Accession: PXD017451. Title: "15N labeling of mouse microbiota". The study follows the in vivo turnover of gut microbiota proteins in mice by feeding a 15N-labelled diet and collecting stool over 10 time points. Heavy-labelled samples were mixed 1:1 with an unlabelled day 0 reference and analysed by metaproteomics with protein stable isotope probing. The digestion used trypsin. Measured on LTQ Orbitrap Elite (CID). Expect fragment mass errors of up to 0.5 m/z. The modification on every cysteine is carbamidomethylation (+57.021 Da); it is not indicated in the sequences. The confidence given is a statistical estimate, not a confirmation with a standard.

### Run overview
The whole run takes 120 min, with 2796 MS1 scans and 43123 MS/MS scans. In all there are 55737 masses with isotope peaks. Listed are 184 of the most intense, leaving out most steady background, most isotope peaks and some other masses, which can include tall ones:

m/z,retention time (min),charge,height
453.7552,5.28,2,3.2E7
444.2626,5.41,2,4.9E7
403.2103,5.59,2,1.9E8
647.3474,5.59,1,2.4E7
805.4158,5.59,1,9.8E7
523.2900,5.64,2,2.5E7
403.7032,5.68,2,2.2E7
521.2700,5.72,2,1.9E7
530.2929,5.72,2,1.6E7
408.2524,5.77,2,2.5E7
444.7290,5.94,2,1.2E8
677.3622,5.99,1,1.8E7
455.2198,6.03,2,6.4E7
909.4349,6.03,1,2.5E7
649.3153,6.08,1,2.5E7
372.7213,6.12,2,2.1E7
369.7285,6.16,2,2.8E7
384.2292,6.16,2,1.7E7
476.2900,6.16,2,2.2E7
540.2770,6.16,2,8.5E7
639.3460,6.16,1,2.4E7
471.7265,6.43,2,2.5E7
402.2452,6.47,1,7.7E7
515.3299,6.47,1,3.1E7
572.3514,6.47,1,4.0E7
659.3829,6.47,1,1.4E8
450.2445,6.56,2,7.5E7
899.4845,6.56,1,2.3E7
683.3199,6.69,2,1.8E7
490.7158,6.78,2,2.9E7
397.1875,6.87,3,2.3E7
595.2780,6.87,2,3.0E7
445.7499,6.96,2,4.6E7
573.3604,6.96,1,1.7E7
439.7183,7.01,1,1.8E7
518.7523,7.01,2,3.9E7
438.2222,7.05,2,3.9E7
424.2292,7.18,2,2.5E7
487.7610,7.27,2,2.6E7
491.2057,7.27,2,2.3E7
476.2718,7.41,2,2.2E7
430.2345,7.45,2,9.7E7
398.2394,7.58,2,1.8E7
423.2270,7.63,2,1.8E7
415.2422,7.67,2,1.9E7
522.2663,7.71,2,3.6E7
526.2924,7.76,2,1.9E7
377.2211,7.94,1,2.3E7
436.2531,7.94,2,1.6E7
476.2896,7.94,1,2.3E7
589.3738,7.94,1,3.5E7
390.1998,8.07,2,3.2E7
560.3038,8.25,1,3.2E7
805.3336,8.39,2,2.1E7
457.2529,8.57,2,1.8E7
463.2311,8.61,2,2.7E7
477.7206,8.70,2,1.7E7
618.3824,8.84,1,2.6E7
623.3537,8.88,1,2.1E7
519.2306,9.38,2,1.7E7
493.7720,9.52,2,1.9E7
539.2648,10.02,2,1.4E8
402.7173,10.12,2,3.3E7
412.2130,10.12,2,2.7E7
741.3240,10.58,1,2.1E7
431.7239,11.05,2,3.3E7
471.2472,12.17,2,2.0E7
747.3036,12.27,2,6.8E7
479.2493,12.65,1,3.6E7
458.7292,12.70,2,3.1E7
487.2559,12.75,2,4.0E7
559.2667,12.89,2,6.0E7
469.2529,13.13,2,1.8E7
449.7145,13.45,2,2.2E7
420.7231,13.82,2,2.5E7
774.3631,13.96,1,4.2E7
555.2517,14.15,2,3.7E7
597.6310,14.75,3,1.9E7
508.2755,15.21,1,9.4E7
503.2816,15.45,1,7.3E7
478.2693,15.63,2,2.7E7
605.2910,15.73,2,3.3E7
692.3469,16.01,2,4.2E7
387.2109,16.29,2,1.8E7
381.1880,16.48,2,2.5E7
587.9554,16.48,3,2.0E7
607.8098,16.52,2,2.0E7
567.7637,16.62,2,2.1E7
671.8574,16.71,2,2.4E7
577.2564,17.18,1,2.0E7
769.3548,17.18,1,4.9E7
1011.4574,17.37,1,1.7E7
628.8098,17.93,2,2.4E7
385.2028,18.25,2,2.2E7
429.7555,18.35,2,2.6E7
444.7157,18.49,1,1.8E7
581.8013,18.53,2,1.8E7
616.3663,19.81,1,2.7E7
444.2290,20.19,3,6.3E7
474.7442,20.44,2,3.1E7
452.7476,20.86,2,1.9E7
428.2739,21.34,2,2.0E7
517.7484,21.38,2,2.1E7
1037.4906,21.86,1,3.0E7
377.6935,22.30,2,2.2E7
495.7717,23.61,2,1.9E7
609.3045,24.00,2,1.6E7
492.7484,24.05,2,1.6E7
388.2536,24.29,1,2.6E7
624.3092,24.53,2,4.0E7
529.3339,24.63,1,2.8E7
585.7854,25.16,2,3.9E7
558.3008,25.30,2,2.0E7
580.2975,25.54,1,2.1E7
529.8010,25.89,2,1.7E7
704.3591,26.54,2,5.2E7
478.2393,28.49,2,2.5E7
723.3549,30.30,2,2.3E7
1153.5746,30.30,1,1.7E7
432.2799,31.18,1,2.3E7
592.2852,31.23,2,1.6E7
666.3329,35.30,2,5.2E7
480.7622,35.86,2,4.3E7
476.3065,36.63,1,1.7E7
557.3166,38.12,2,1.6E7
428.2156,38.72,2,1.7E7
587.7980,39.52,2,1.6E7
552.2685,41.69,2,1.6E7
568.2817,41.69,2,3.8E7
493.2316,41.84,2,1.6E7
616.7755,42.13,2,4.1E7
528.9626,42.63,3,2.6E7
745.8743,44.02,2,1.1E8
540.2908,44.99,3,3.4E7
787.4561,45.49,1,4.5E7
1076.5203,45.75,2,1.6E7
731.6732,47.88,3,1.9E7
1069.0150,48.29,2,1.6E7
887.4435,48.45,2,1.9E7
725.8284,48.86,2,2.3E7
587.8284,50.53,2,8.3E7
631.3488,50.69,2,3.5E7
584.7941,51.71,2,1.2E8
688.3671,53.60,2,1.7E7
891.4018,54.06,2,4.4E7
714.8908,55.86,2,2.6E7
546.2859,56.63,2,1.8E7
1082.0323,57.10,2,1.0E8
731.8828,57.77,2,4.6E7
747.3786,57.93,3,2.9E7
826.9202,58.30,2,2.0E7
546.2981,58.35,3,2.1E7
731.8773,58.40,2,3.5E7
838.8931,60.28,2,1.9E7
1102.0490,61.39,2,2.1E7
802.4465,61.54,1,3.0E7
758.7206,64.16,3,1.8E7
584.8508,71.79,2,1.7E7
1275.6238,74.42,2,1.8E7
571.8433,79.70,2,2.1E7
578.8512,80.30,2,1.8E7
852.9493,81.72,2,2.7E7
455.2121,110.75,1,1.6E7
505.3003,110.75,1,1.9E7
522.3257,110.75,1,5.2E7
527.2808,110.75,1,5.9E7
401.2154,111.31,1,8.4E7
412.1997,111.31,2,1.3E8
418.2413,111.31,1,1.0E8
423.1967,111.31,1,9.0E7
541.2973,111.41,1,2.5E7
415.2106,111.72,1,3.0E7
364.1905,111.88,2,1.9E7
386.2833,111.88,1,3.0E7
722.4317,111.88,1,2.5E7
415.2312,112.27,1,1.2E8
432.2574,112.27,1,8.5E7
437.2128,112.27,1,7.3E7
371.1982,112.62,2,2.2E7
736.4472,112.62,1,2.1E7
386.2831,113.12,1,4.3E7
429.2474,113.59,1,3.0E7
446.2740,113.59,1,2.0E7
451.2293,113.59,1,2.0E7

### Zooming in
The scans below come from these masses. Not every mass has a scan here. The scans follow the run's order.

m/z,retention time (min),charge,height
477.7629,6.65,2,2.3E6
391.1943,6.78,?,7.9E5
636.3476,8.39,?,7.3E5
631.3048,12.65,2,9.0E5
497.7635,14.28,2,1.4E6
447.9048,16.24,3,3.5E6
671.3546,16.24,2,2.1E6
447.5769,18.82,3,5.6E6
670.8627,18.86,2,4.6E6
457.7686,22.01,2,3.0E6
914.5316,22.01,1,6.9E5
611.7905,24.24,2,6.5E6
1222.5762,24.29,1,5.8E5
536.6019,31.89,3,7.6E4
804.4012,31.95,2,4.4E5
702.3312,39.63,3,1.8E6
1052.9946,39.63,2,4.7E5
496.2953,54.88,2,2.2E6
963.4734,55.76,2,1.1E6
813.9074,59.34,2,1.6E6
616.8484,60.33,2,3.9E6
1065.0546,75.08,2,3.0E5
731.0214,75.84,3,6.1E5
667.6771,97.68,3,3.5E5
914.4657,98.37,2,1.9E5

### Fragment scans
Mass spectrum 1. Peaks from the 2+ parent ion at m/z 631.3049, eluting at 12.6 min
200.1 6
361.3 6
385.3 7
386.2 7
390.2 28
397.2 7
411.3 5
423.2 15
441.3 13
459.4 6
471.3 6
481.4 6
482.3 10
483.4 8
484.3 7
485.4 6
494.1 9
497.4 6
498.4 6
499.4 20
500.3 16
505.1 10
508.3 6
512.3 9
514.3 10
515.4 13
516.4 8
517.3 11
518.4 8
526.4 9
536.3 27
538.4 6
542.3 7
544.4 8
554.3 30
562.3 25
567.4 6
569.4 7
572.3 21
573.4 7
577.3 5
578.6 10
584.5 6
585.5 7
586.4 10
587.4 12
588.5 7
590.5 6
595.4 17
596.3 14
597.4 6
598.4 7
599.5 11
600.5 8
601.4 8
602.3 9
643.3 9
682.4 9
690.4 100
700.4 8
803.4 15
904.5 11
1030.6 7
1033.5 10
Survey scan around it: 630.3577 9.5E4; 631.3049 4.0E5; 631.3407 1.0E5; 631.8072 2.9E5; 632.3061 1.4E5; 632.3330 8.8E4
Assignment: EVETLAGGDASGR 99%
Marked peaks: 390.2 y4; 441.3 b4-H2O; 459.4 b4; 505.1 y5; 517.3 y11++; 554.3 b5-H2O; 562.3 y6; 572.3 b5; 573.4 b5 M+1; 643.3 b6; 682.4 b7-H2O; 690.4 y8; 700.4 b7; 803.4 y9; 904.5 y10; 1030.6 b11; 1033.5 y11

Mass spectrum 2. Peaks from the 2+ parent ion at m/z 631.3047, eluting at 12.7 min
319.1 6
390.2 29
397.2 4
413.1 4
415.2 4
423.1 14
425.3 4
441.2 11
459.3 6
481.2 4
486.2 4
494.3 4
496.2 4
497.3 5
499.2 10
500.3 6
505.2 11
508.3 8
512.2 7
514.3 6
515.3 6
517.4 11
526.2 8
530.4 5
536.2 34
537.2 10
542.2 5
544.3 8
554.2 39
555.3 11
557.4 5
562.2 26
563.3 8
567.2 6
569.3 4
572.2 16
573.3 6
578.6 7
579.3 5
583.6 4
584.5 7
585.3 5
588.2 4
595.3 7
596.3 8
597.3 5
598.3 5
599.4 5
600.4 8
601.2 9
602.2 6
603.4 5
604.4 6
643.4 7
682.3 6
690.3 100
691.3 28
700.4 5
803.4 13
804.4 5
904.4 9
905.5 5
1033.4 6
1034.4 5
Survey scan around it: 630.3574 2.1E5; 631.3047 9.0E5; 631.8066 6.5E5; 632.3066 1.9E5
The same precursor as scan 1 and at about the same time. Shared peaks include scan 1's y4, y5, y6, y8, y9, y10, y11 and y11++.
Assignment: EVETLAGGDASGR 99%
Marked peaks: 319.1 y3; 390.2 y4; 441.2 b4-H2O; 459.3 b4; 505.2 y5; 508.3 y11-H2O++; 517.4 y11++; 544.3 a5; 554.2 b5-H2O; 555.3 b5-H2O M+1; 562.2 y6; 563.3 y6 M+1; 572.2 b5; 573.3 b5 M+1; 601.2 y7-H2O; 643.4 b6; 682.3 b7-H2O; 690.3 y8; 691.3 y8 M+1; 700.4 b7; 803.4 y9; 804.4 y9 M+1; 904.4 y10; 905.5 y10 M+1; 1033.4 y11

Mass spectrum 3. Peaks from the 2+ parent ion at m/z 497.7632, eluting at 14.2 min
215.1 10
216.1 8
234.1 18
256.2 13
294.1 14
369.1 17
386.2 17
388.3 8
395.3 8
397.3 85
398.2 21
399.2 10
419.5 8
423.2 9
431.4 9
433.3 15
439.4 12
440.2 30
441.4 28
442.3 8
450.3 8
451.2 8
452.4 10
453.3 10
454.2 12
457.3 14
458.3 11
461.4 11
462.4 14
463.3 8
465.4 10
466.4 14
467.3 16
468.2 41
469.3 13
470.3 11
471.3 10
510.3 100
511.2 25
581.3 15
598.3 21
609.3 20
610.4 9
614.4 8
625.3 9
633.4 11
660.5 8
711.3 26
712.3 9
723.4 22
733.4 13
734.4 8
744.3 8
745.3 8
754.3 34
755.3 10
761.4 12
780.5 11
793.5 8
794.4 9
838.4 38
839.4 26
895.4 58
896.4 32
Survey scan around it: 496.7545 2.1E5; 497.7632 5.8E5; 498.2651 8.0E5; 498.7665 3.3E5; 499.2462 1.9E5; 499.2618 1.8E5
Assignment: VGDNVIYSK 99%
Marked peaks: 234.1 y2; 369.1 b4-NH3; 386.2 b4; 397.3 y3; 398.2 y3 M+1; 468.2 b5-NH3; 469.3 b5-NH3 M+1; 510.3 y4; 511.2 y4 M+1; 581.3 b6-NH3; 598.3 b6; 609.3 y5; 610.4 y5 M+1; 723.4 y6; 744.3 b7-NH3; 761.4 b7; 838.4 y7; 839.4 y7 M+1; 895.4 y8; 896.4 y8 M+1

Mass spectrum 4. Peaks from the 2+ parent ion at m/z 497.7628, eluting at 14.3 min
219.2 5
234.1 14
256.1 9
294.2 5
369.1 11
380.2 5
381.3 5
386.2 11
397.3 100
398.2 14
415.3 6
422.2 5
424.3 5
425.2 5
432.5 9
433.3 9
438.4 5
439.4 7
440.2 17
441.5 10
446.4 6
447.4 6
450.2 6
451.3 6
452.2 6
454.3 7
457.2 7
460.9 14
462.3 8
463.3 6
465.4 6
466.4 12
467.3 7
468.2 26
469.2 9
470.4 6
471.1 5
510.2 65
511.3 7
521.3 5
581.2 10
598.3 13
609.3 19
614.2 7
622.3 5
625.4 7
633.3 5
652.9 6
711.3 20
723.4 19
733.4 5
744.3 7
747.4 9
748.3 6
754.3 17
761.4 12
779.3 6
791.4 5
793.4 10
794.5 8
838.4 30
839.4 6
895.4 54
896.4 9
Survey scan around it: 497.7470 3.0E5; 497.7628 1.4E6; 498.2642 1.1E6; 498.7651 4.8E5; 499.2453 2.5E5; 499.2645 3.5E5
The same precursor as scan 3 and at about the same time. Recurring here: scan 3's b7, y2, y3, y4, y5, y6, y7 and y8.
Assignment: VGDNVIYSK 99%
Marked peaks: 234.1 y2; 256.1 y4++; 369.1 b4-NH3; 380.2 y3-NH3; 386.2 b4; 397.3 y3; 398.2 y3 M+1; 457.2 a5; 468.2 b5-NH3; 469.2 b5-NH3 M+1; 510.2 y4; 511.3 y4 M+1; 581.2 b6-NH3; 598.3 b6; 609.3 y5; 723.4 y6; 733.4 a7; 744.3 b7-NH3; 761.4 b7; 838.4 y7; 839.4 y7 M+1; 895.4 y8; 896.4 y8 M+1

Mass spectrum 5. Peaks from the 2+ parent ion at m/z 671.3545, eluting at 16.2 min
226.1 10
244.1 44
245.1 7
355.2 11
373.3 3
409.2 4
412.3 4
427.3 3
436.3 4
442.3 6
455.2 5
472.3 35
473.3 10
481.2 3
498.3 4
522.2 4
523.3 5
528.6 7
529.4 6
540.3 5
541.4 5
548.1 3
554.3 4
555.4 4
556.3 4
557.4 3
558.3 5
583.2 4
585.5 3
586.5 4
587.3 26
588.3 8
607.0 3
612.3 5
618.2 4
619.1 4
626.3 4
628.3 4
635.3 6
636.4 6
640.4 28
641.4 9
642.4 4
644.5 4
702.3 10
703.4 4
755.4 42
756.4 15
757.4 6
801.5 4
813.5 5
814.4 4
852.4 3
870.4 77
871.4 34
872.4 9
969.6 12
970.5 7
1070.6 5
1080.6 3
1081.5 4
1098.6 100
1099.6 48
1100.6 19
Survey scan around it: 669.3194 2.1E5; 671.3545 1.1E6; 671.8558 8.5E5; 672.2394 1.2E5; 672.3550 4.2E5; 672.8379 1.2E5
Assignment: IGDRVVN(+0.98)DVEPK 99%
Marked peaks: 226.1 y2-H2O; 244.1 y2; 355.2 y3-H2O; 373.3 y3; 442.3 b4; 455.2 y4-NH3; 472.3 y4; 473.3 y4 M+1; 523.3 b5-H2O; 541.4 b5; 587.3 y5; 588.3 y5 M+1; 640.4 b6; 641.4 b6 M+1; 702.3 y6; 703.4 y6 M+1; 755.4 b7; 756.4 b7 M+1; 801.5 y7; 852.4 b8-H2O; 870.4 b8; 871.4 b8 M+1; 969.6 b9; 970.5 b9 M+1; 1070.6 a10; 1080.6 b10-H2O; 1081.5 b10-NH3; 1098.6 b10; 1099.6 b10 M+1

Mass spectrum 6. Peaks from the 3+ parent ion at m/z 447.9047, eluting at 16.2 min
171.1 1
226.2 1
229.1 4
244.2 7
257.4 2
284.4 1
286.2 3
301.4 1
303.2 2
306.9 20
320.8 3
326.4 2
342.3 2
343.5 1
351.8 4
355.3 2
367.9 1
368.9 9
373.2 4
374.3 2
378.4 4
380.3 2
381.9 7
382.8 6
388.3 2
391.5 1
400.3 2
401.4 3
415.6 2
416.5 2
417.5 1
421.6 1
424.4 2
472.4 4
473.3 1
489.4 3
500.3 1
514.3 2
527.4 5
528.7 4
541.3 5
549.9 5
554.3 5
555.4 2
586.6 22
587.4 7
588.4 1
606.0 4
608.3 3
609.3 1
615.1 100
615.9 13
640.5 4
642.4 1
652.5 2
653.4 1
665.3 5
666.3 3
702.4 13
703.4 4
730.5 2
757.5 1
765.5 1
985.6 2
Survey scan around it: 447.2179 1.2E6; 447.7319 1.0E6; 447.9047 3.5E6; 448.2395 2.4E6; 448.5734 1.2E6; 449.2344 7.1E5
Same neutral mass as scan 5, at another charge and at about the same time. Recurring here: that scan's b5, b6, y2, y3, y4 and y6.
Assignment: IGDRVVN(+0.98)DVEPK 98%
Marked peaks: 244.2 y2; 286.2 b3; 320.8 b6++; 351.8 y6++; 373.2 y3; 378.4 b7++; 401.4 y7++; 424.4 b4-H2O; 472.4 y4; 473.3 y4 M+1; 541.3 b5; 549.9 b10++; 586.6 y10++; 615.1 y11++; 640.5 b6; 702.4 y6; 703.4 y6 M+1

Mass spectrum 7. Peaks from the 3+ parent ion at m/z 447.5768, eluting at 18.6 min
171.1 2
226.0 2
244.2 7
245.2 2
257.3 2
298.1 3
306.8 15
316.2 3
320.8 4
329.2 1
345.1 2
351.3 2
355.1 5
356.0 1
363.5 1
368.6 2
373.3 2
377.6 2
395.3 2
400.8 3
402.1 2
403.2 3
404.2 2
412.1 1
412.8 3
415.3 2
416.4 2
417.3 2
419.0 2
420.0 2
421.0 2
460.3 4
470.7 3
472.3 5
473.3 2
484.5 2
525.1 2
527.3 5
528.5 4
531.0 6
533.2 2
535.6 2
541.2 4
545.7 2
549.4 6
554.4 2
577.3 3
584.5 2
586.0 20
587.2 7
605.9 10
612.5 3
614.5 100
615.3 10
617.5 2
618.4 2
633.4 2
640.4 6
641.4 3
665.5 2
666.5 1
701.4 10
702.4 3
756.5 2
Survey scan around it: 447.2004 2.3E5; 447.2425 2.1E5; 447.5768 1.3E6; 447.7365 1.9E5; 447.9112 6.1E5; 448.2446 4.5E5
Relative to scan 6, the neutral mass is about 0.98 Da lighter. Recurring here: that scan's b6, b6++, y2, y3 and y4.
Assignment: IGDRVVNDVEPK 99%
Marked peaks: 244.2 y2; 320.8 b6++; 351.3 y6++; 373.3 y3; 400.8 y7++; 472.3 y4; 473.3 y4 M+1; 549.4 b10++; 586.0 y10++; 614.5 y11++; 640.4 b6; 641.4 b6 M+1; 701.4 y6; 702.4 y6 M+1

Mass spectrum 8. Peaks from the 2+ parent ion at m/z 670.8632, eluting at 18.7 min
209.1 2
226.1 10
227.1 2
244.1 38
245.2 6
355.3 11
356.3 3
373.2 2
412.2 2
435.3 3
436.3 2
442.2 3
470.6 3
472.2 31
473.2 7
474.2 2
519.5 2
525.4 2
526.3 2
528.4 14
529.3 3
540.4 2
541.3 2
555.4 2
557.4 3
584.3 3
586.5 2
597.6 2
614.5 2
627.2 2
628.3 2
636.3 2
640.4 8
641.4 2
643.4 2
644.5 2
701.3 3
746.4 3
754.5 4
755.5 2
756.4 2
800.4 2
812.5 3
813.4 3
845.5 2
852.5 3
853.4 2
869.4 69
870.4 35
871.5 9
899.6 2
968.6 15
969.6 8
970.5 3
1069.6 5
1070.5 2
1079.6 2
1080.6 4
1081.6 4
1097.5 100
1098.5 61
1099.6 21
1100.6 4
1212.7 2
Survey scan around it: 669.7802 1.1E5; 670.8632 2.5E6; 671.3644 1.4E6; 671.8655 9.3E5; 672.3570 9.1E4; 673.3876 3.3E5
The same neutral mass as scan 7, in a different charge state and at about the same time. Recurring here: that scan's b6, y2, y3, y4, y6 and y11++.
Assignment: IGDRVVNDVEPK 99%
Marked peaks: 226.1 y2-H2O; 244.1 y2; 355.3 y3-H2O; 356.3 y3-H2O M+1; 373.2 y3; 442.2 b4; 472.2 y4; 473.2 y4 M+1; 528.4 y9++; 541.3 b5; 614.5 y11++; 640.4 b6; 641.4 b6 M+1; 701.3 y6; 754.5 b7; 755.5 b7 M+1; 800.4 y7; 852.5 b8-NH3; 853.4 b8-NH3 M+1; 869.4 b8; 870.4 b8 M+1; 899.6 y8; 968.6 b9; 969.6 b9 M+1; 1069.6 a10; 1079.6 b10-H2O; 1080.6 b10-NH3; 1097.5 b10; 1098.5 b10 M+1

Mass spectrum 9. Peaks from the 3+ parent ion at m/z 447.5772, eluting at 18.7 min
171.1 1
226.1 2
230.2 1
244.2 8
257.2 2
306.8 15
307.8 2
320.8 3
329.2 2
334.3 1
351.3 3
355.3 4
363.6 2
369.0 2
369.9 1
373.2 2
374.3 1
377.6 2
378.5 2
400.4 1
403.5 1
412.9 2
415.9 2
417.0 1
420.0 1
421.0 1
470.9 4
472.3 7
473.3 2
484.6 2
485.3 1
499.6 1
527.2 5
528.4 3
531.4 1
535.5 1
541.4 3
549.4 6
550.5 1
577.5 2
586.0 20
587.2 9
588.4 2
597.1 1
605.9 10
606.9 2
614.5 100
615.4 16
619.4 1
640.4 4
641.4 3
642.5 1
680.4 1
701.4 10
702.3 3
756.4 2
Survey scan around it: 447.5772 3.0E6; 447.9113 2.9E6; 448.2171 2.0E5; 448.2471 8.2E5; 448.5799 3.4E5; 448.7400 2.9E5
Same precursor as scan 7 and at about the same time. Shared peaks include that scan's b10++, y2, y3, y4, y6, y6++, y10++ and y11++.
Assignment: IGDRVVNDVEPK 99%
Marked peaks: 244.2 y2; 320.8 b6++; 351.3 y6++; 355.3 y3-H2O; 373.2 y3; 472.3 y4; 473.3 y4 M+1; 541.4 b5; 549.4 b10++; 586.0 y10++; 614.5 y11++; 640.4 b6; 701.4 y6; 702.3 y6 M+1

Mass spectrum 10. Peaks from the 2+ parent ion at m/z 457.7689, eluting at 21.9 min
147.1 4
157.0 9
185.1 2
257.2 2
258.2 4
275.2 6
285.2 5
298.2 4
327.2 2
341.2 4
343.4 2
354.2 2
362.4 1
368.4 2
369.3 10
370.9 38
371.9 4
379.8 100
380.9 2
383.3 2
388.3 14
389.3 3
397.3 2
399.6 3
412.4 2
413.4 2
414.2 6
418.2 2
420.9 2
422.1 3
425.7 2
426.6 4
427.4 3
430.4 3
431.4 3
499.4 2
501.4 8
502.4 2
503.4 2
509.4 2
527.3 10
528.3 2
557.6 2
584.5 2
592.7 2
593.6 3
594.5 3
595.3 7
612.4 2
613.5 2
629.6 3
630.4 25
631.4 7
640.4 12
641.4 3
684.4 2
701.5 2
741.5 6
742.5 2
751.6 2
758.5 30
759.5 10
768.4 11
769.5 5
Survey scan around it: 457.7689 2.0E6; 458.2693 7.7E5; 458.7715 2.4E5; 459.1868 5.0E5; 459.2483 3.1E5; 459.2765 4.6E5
Assignment: GVQEILQK 99%
Marked peaks: 147.1 y1; 157.0 b2; 258.2 y2-NH3; 275.2 y2; 285.2 b3; 370.9 y6-H2O++; 379.8 y6++; 388.3 y3; 389.3 y3 M+1; 414.2 b4; 501.4 y4; 502.4 y4 M+1; 509.4 b5-H2O; 527.3 b5; 528.3 b5 M+1; 630.4 y5; 631.4 y5 M+1; 640.4 b6; 641.4 b6 M+1; 741.5 y6-NH3; 742.5 y6-NH3 M+1; 758.5 y6; 759.5 y6 M+1; 768.4 b7; 769.5 b7 M+1

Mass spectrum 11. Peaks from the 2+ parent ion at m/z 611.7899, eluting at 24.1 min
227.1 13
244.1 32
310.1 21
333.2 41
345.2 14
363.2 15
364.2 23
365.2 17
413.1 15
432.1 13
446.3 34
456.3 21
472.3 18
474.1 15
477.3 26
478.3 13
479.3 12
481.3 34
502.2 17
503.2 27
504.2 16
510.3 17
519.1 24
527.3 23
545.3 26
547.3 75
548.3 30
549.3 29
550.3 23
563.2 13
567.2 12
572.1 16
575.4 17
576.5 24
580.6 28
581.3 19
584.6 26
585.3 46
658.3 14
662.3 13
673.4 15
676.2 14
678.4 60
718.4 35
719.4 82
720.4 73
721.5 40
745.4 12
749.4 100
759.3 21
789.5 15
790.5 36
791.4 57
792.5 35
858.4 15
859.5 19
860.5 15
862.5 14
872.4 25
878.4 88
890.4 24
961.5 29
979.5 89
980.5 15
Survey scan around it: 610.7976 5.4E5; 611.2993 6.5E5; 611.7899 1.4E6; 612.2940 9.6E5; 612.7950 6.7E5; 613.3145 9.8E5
Assignment: DQTEAMTLGTR 99%
Marked peaks: 227.1 b2-NH3; 244.1 b2; 333.2 y3; 345.2 b3; 446.3 y4; 456.3 b4-H2O; 474.1 b4; 527.3 b5-H2O; 545.3 b5; 547.3 y5; 548.3 y5 M+1; 658.3 b6-H2O; 678.4 y6; 749.4 y7; 759.3 b7-H2O; 872.4 b8-H2O; 878.4 y8; 890.4 b8; 961.5 y9-H2O; 979.5 y9; 980.5 y9 M+1

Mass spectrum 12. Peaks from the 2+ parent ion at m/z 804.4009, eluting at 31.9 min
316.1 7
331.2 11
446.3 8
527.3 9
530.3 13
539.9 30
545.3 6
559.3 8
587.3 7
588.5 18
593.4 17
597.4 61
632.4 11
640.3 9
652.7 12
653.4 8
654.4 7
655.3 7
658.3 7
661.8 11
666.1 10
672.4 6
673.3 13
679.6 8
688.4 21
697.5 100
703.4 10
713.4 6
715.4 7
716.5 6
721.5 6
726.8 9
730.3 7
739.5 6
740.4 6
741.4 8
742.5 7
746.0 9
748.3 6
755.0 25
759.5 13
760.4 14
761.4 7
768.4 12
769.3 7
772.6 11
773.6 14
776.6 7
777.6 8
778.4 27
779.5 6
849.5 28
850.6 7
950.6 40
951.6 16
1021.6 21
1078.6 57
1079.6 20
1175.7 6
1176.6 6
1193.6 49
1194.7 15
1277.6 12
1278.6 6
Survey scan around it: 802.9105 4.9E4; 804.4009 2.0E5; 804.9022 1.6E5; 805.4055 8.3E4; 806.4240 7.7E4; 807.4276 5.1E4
Assignment: VDAEN(+0.98)GATAGKFDLAK 99%
Marked peaks: 331.2 y3; 446.3 y4; 530.3 b5; 539.9 y11++; 559.3 a6; 587.3 b6; 588.5 y12-H2O++; 593.4 y5; 597.4 y12++; 640.3 b7-H2O; 658.3 b7; 661.8 y13++; 688.4 y14-H2O++; 697.5 y14++; 703.4 y6-H2O; 721.5 y6; 741.4 b8-H2O; 746.0 y15-H2O++; 755.0 y15++; 760.4 y7-H2O; 778.4 y7; 779.5 y7 M+1; 849.5 y8; 850.6 y8 M+1; 950.6 y9; 951.6 y9 M+1; 1021.6 y10; 1078.6 y11; 1079.6 y11 M+1; 1175.7 y12-H2O; 1193.6 y12; 1194.7 y12 M+1; 1277.6 b13; 1278.6 b13 M+1

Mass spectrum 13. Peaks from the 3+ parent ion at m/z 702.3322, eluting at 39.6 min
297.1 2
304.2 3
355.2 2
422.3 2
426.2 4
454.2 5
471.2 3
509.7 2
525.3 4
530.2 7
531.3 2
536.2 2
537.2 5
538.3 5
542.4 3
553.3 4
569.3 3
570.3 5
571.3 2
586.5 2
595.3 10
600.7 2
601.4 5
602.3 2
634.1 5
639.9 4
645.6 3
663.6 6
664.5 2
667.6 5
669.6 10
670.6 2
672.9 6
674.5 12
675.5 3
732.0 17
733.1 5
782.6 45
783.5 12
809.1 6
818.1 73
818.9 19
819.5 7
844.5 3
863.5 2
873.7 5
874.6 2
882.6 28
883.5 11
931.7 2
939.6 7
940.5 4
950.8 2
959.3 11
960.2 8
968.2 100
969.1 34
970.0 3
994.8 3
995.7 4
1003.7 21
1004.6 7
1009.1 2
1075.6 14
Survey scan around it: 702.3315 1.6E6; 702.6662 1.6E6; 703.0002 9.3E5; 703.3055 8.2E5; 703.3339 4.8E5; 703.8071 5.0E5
Assignment: VAGNEATDFENIDKAPEER 99%
Marked peaks: 304.2 y2; 454.2 b5-NH3; 471.2 b5; 525.3 b6-NH3; 530.2 y4; 531.3 y4 M+1; 542.4 b6; 601.4 y5; 602.3 y5 M+1; 669.6 y18+++; 674.5 y11++; 732.0 y12++; 782.6 y13++; 818.1 y14++; 844.5 y7; 882.6 y15++; 959.3 y17-H2O++ or y17-NH3++; 968.2 y17++; 1003.7 y18++

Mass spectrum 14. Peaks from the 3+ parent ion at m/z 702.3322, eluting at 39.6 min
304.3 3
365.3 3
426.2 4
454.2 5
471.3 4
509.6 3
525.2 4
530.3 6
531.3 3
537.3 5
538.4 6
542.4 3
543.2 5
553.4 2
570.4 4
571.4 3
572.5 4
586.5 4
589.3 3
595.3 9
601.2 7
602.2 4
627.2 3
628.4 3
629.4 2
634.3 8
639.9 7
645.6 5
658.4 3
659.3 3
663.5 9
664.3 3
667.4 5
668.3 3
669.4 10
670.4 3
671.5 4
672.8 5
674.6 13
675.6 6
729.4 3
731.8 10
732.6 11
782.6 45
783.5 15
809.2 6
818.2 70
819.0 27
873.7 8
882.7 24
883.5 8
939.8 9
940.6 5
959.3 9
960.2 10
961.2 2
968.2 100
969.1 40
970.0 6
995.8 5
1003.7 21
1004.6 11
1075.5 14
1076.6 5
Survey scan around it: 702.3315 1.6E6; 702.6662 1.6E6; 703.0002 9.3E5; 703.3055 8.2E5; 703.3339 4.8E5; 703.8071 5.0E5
Same precursor as scan 13 and at about the same time. The peaks in common include that scan's y11++, y12++, y13++, y14++, y15++, y17++, y18++ and y18+++.
Assignment: VAGNEATDFENIDKAPEER 99%
Marked peaks: 304.3 y2; 454.2 b5-NH3; 471.3 b5; 525.2 b6-NH3; 530.3 y4; 531.3 y4 M+1; 542.4 b6; 663.5 y18-H2O+++; 669.4 y18+++; 674.6 y11++; 729.4 y6; 731.8 y12++; 782.6 y13++; 818.2 y14++; 882.7 y15++; 939.8 y16++; 968.2 y17++; 1003.7 y18++

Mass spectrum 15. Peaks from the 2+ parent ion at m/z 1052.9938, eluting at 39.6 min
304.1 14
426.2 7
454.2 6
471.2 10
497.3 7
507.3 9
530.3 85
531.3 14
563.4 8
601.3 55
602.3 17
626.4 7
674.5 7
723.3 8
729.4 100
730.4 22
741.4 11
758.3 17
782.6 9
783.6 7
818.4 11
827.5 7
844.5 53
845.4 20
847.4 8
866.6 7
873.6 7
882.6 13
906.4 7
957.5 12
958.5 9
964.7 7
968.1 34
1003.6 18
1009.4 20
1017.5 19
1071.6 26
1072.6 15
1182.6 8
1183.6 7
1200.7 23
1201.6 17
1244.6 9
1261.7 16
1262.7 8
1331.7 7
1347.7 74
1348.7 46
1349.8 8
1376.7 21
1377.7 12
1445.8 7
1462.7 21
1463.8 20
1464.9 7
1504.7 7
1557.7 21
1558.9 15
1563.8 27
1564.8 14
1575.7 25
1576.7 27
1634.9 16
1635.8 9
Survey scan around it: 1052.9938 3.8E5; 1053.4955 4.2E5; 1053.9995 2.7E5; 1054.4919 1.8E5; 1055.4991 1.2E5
The same neutral mass as scan 13, in a different charge state and at about the same time. The peaks in common include that scan's y4, y5, y7, y11++, y13++, y15++, y17++ and y18++.
Assignment: VAGNEATDFENIDKAPEER 99%
Marked peaks: 304.1 y2; 454.2 b5-NH3; 471.2 b5; 530.3 y4; 531.3 y4 M+1; 601.3 y5; 602.3 y5 M+1; 626.4 b7-NH3; 674.5 y11++; 729.4 y6; 730.4 y6 M+1; 741.4 b8-NH3; 758.3 b8; 782.6 y13++; 827.5 y7-NH3; 844.5 y7; 845.4 y7 M+1; 873.6 y15-H2O++; 882.6 y15++; 957.5 y8; 958.5 y8 M+1; 968.1 y17++; 1003.6 y18++; 1017.5 b10-NH3; 1071.6 y9; 1072.6 y9 M+1; 1182.6 y10-H2O; 1200.7 y10; 1201.6 y10 M+1; 1244.6 b12-NH3; 1261.7 b12; 1262.7 b12 M+1; 1347.7 y11; 1348.7 y11 M+1; 1376.7 b13; 1377.7 b13 M+1; 1445.8 y12-NH3; 1462.7 y12; 1463.8 y12 M+1; 1504.7 b14; 1557.7 b15-H2O; 1558.9 b15-H2O M+1; 1563.8 y13; 1564.8 y13 M+1; 1575.7 b15; 1576.7 b15 M+1; 1634.9 y14; 1635.8 y14 M+1

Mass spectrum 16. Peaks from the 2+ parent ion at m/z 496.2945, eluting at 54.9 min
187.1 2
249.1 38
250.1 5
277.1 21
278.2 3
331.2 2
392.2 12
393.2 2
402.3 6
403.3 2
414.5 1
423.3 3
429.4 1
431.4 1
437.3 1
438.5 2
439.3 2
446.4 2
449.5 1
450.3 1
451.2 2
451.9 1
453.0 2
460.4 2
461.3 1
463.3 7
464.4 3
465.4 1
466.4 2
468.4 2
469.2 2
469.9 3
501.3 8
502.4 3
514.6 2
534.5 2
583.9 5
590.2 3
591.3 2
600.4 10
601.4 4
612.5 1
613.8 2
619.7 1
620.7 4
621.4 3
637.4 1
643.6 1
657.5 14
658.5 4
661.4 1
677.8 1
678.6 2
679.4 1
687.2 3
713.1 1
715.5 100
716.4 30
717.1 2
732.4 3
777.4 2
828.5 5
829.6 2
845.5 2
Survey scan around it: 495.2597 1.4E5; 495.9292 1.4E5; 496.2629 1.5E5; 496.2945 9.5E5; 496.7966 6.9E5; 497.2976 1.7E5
Assignment: YLDVVAALK 99%
Marked peaks: 249.1 a2; 277.1 b2; 331.2 y3; 392.2 b3; 393.2 b3 M+1; 402.3 y4; 403.3 y4 M+1; 463.3 a4; 501.3 y5; 502.4 y5 M+1; 600.4 y6; 601.4 y6 M+1; 715.5 y7; 716.4 y7 M+1; 732.4 b7; 828.5 y8; 829.6 y8 M+1; 845.5 b8

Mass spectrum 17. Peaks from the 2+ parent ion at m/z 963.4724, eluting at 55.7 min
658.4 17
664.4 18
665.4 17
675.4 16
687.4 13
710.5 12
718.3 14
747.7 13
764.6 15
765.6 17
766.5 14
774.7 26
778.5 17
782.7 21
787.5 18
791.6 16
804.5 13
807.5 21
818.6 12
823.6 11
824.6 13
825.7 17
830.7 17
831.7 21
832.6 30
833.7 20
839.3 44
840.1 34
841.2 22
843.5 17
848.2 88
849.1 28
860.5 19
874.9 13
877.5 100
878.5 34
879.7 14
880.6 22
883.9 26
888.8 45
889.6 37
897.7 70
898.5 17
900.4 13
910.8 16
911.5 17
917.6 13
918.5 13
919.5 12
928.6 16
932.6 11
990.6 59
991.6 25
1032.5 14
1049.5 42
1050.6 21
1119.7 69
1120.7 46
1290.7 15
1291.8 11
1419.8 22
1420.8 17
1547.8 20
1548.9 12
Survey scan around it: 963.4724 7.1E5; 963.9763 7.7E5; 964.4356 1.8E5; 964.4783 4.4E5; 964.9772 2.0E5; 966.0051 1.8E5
Assignment: LGEHNINVLEGNEQFVN 99%
Marked peaks: 664.4 b6; 778.5 b7; 807.5 y7; 848.2 b15++; 860.5 b8-NH3; 877.5 b8; 878.5 b8 M+1; 897.7 b16++; 990.6 b9; 991.6 b9 M+1; 1032.5 y9-NH3; 1049.5 y9; 1050.6 y9 M+1; 1119.7 b10; 1120.7 b10 M+1; 1290.7 b12; 1291.8 b12 M+1; 1419.8 b13; 1420.8 b13 M+1; 1547.8 b14; 1548.9 b14 M+1

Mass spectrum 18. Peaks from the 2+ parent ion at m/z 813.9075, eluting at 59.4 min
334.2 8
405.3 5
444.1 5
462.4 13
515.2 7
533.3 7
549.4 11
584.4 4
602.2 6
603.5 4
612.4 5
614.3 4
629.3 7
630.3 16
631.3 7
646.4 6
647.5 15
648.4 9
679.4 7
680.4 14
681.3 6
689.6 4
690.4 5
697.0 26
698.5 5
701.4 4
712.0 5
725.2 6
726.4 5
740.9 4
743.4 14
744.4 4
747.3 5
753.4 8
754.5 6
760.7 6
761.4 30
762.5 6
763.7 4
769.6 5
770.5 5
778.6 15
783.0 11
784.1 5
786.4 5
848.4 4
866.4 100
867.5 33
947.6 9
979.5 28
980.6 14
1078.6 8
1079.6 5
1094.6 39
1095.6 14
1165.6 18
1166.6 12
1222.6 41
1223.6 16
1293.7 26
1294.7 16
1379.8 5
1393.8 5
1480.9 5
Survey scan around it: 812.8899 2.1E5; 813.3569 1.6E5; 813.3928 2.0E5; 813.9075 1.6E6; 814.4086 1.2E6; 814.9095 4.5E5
Assignment: SFVAGADIGEMSTLTK 99%
Marked peaks: 334.2 b3; 405.3 b4; 462.4 y4 or b5; 515.2 b6-H2O; 533.3 b6; 549.4 y5; 630.3 b7-H2O; 631.3 b7-H2O M+1; 647.5 y13++; 648.4 b7; 680.4 y6; 681.3 y6 M+1; 697.0 y14++; 743.4 b8-H2O; 744.4 b8-H2O M+1; 761.4 b8; 762.5 b8 M+1; 770.5 y15++; 848.4 y8-H2O; 866.4 y8; 867.5 y8 M+1; 947.6 b10; 979.5 y9; 980.6 y9 M+1; 1078.6 b11; 1079.6 b11 M+1; 1094.6 y10; 1095.6 y10 M+1; 1165.6 y11 or b12; 1222.6 y12; 1223.6 y12 M+1; 1293.7 y13; 1294.7 y13 M+1; 1379.8 b14; 1480.9 b15

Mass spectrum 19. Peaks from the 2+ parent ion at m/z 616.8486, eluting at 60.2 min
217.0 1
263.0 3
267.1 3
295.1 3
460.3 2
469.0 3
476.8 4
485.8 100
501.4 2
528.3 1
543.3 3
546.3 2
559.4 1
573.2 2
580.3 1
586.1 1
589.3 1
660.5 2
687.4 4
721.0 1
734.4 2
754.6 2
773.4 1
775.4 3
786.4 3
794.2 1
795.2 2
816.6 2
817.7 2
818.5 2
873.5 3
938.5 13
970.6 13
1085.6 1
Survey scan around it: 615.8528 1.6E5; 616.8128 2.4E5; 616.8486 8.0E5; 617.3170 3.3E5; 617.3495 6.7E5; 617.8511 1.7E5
Assignment: FDPSVNLSIIK 99%
Marked peaks: 263.0 b2; 476.8 y9-H2O++; 485.8 y9++; 543.3 y10++; 687.4 y6; 786.4 y7; 873.5 y8; 970.6 y9

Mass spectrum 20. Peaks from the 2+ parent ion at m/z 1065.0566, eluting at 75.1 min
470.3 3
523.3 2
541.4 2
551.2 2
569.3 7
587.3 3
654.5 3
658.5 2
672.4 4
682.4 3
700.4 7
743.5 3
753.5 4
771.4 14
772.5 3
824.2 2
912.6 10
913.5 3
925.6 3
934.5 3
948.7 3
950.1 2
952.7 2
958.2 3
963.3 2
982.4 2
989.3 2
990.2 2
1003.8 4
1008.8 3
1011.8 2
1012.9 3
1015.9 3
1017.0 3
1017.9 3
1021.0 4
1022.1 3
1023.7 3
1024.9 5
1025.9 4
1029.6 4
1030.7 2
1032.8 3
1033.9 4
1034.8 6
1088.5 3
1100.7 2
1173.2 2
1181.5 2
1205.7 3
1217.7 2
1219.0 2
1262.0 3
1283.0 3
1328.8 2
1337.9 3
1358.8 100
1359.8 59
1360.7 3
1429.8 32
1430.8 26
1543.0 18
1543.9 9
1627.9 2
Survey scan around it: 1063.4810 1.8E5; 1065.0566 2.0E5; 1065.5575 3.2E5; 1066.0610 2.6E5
Assignment: EVSDGVIAPGYEPEALEILK 90%
Marked peaks: 470.3 b5-H2O; 569.3 b6-H2O; 587.3 b6; 672.4 a7; 682.4 b7-H2O; 700.4 b7; 743.5 a8; 753.5 b8-H2O; 771.4 b8; 772.5 b8 M+1; 912.6 y8; 913.5 y8 M+1; 925.6 b10; 1023.7 y9-H2O; 1088.5 b11; 1217.7 b12; 1358.8 y12; 1359.8 y12 M+1; 1429.8 y13; 1430.8 y13 M+1; 1543.0 y14; 1543.9 y14 M+1; 1627.9 b16

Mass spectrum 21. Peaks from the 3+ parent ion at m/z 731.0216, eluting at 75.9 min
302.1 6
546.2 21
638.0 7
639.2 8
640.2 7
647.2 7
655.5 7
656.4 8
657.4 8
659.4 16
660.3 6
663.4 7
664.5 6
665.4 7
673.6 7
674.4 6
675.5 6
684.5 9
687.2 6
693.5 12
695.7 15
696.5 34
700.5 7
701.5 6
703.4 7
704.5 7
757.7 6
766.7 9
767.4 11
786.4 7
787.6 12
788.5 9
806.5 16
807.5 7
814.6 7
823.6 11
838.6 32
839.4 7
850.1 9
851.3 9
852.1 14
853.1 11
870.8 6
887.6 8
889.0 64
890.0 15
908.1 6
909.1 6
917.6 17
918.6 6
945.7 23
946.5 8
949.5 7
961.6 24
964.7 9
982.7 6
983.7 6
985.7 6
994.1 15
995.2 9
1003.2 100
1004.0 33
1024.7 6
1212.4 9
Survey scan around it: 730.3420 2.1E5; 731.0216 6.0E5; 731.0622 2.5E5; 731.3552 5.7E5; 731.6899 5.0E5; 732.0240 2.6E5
Assignment: SVDLTTDLHSMGQFIQDGAR 99%
Marked peaks: 302.1 b3; 546.2 y5; 659.4 y6; 660.3 y6 M+1; 684.5 b13-H2O++; 693.5 b13++; 766.7 b14++; 806.5 y7; 807.5 y7 M+1; 823.6 b15++; 838.6 y15++; 887.6 b16++; 889.0 y16++; 945.7 y17++; 994.1 y18-H2O++; 1003.2 y18++

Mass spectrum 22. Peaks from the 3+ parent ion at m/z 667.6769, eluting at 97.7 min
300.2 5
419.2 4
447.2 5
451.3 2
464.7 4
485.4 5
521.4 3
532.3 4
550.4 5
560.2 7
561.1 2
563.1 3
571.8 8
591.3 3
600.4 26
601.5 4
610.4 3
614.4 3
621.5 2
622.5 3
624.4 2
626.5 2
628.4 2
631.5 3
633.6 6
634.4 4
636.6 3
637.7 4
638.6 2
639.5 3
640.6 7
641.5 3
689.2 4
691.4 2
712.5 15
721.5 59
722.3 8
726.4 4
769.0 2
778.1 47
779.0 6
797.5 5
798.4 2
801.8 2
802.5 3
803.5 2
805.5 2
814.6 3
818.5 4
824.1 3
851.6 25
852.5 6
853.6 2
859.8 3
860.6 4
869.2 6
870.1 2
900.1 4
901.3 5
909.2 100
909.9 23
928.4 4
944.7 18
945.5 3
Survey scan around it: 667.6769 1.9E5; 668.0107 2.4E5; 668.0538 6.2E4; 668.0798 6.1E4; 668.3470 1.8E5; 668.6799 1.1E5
Assignment: LADFIEIGTLMAHDALDR 99%
Marked peaks: 300.2 b3; 447.2 b4; 571.8 y10++; 600.4 y11++; 689.2 b6; 712.5 y13-H2O++; 721.5 y13++; 726.4 y6; 778.1 y14++; 797.5 y7; 798.4 y7 M+1; 802.5 b7; 803.5 b7 M+1; 851.6 y15++; 909.2 y16++; 928.4 y8; 944.7 y17++

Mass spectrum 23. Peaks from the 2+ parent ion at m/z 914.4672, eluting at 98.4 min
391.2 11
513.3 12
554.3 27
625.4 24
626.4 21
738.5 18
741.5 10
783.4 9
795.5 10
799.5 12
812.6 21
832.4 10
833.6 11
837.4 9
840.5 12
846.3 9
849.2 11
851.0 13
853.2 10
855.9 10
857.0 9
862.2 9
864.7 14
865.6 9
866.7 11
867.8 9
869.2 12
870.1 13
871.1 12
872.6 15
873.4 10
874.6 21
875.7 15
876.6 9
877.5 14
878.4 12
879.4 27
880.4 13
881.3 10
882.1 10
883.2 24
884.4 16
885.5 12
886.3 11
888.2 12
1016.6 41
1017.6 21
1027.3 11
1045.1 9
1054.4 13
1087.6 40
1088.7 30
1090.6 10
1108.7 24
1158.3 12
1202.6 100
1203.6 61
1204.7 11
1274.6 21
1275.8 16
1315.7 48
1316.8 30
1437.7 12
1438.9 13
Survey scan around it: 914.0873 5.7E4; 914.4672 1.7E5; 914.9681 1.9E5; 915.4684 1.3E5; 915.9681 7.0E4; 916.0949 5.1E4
Assignment: GINDLLDADYLAYMLK 99%
Marked peaks: 391.2 y3; 513.3 b5; 554.3 y4; 625.4 y5; 626.4 b6; 738.5 y6; 741.5 b7; 795.5 b8-NH3; 812.6 b8; 1016.6 y8; 1017.6 y8 M+1; 1087.6 y9; 1088.7 y9 M+1; 1090.6 b10; 1202.6 y10; 1274.6 b12; 1275.8 b12 M+1; 1315.7 y11; 1316.8 y11 M+1; 1437.7 b13; 1438.9 b13 M+1

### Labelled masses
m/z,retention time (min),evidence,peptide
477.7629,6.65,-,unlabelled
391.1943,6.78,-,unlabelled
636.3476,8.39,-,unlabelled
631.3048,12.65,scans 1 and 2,EVETLAGGDASGR
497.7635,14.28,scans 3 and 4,VGDNVIYSK
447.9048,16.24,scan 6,IGDRVVN(+0.98)DVEPK
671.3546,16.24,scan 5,IGDRVVN(+0.98)DVEPK
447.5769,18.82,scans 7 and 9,IGDRVVNDVEPK
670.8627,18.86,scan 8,IGDRVVNDVEPK
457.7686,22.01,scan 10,GVQEILQK
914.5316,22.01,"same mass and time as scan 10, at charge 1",GVQEILQK
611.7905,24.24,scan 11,DQTEAMTLGTR
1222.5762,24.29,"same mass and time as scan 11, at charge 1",DQTEAMTLGTR
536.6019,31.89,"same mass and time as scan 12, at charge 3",VDAEN(+0.98)GATAGKFDLAK
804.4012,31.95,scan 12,VDAEN(+0.98)GATAGKFDLAK
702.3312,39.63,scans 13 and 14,VAGNEATDFENIDKAPEER
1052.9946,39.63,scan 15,VAGNEATDFENIDKAPEER
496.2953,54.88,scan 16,YLDVVAALK
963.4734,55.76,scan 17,LGEHNINVLEGNEQFVN
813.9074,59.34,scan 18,SFVAGADIGEMSTLTK
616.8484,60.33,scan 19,FDPSVNLSIIK
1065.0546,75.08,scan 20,EVSDGVIAPGYEPEALEILK
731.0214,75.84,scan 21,SVDLTTDLHSMGQFIQDGAR
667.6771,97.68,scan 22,LADFIEIGTLMAHDALDR
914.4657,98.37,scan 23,GINDLLDADYLAYMLK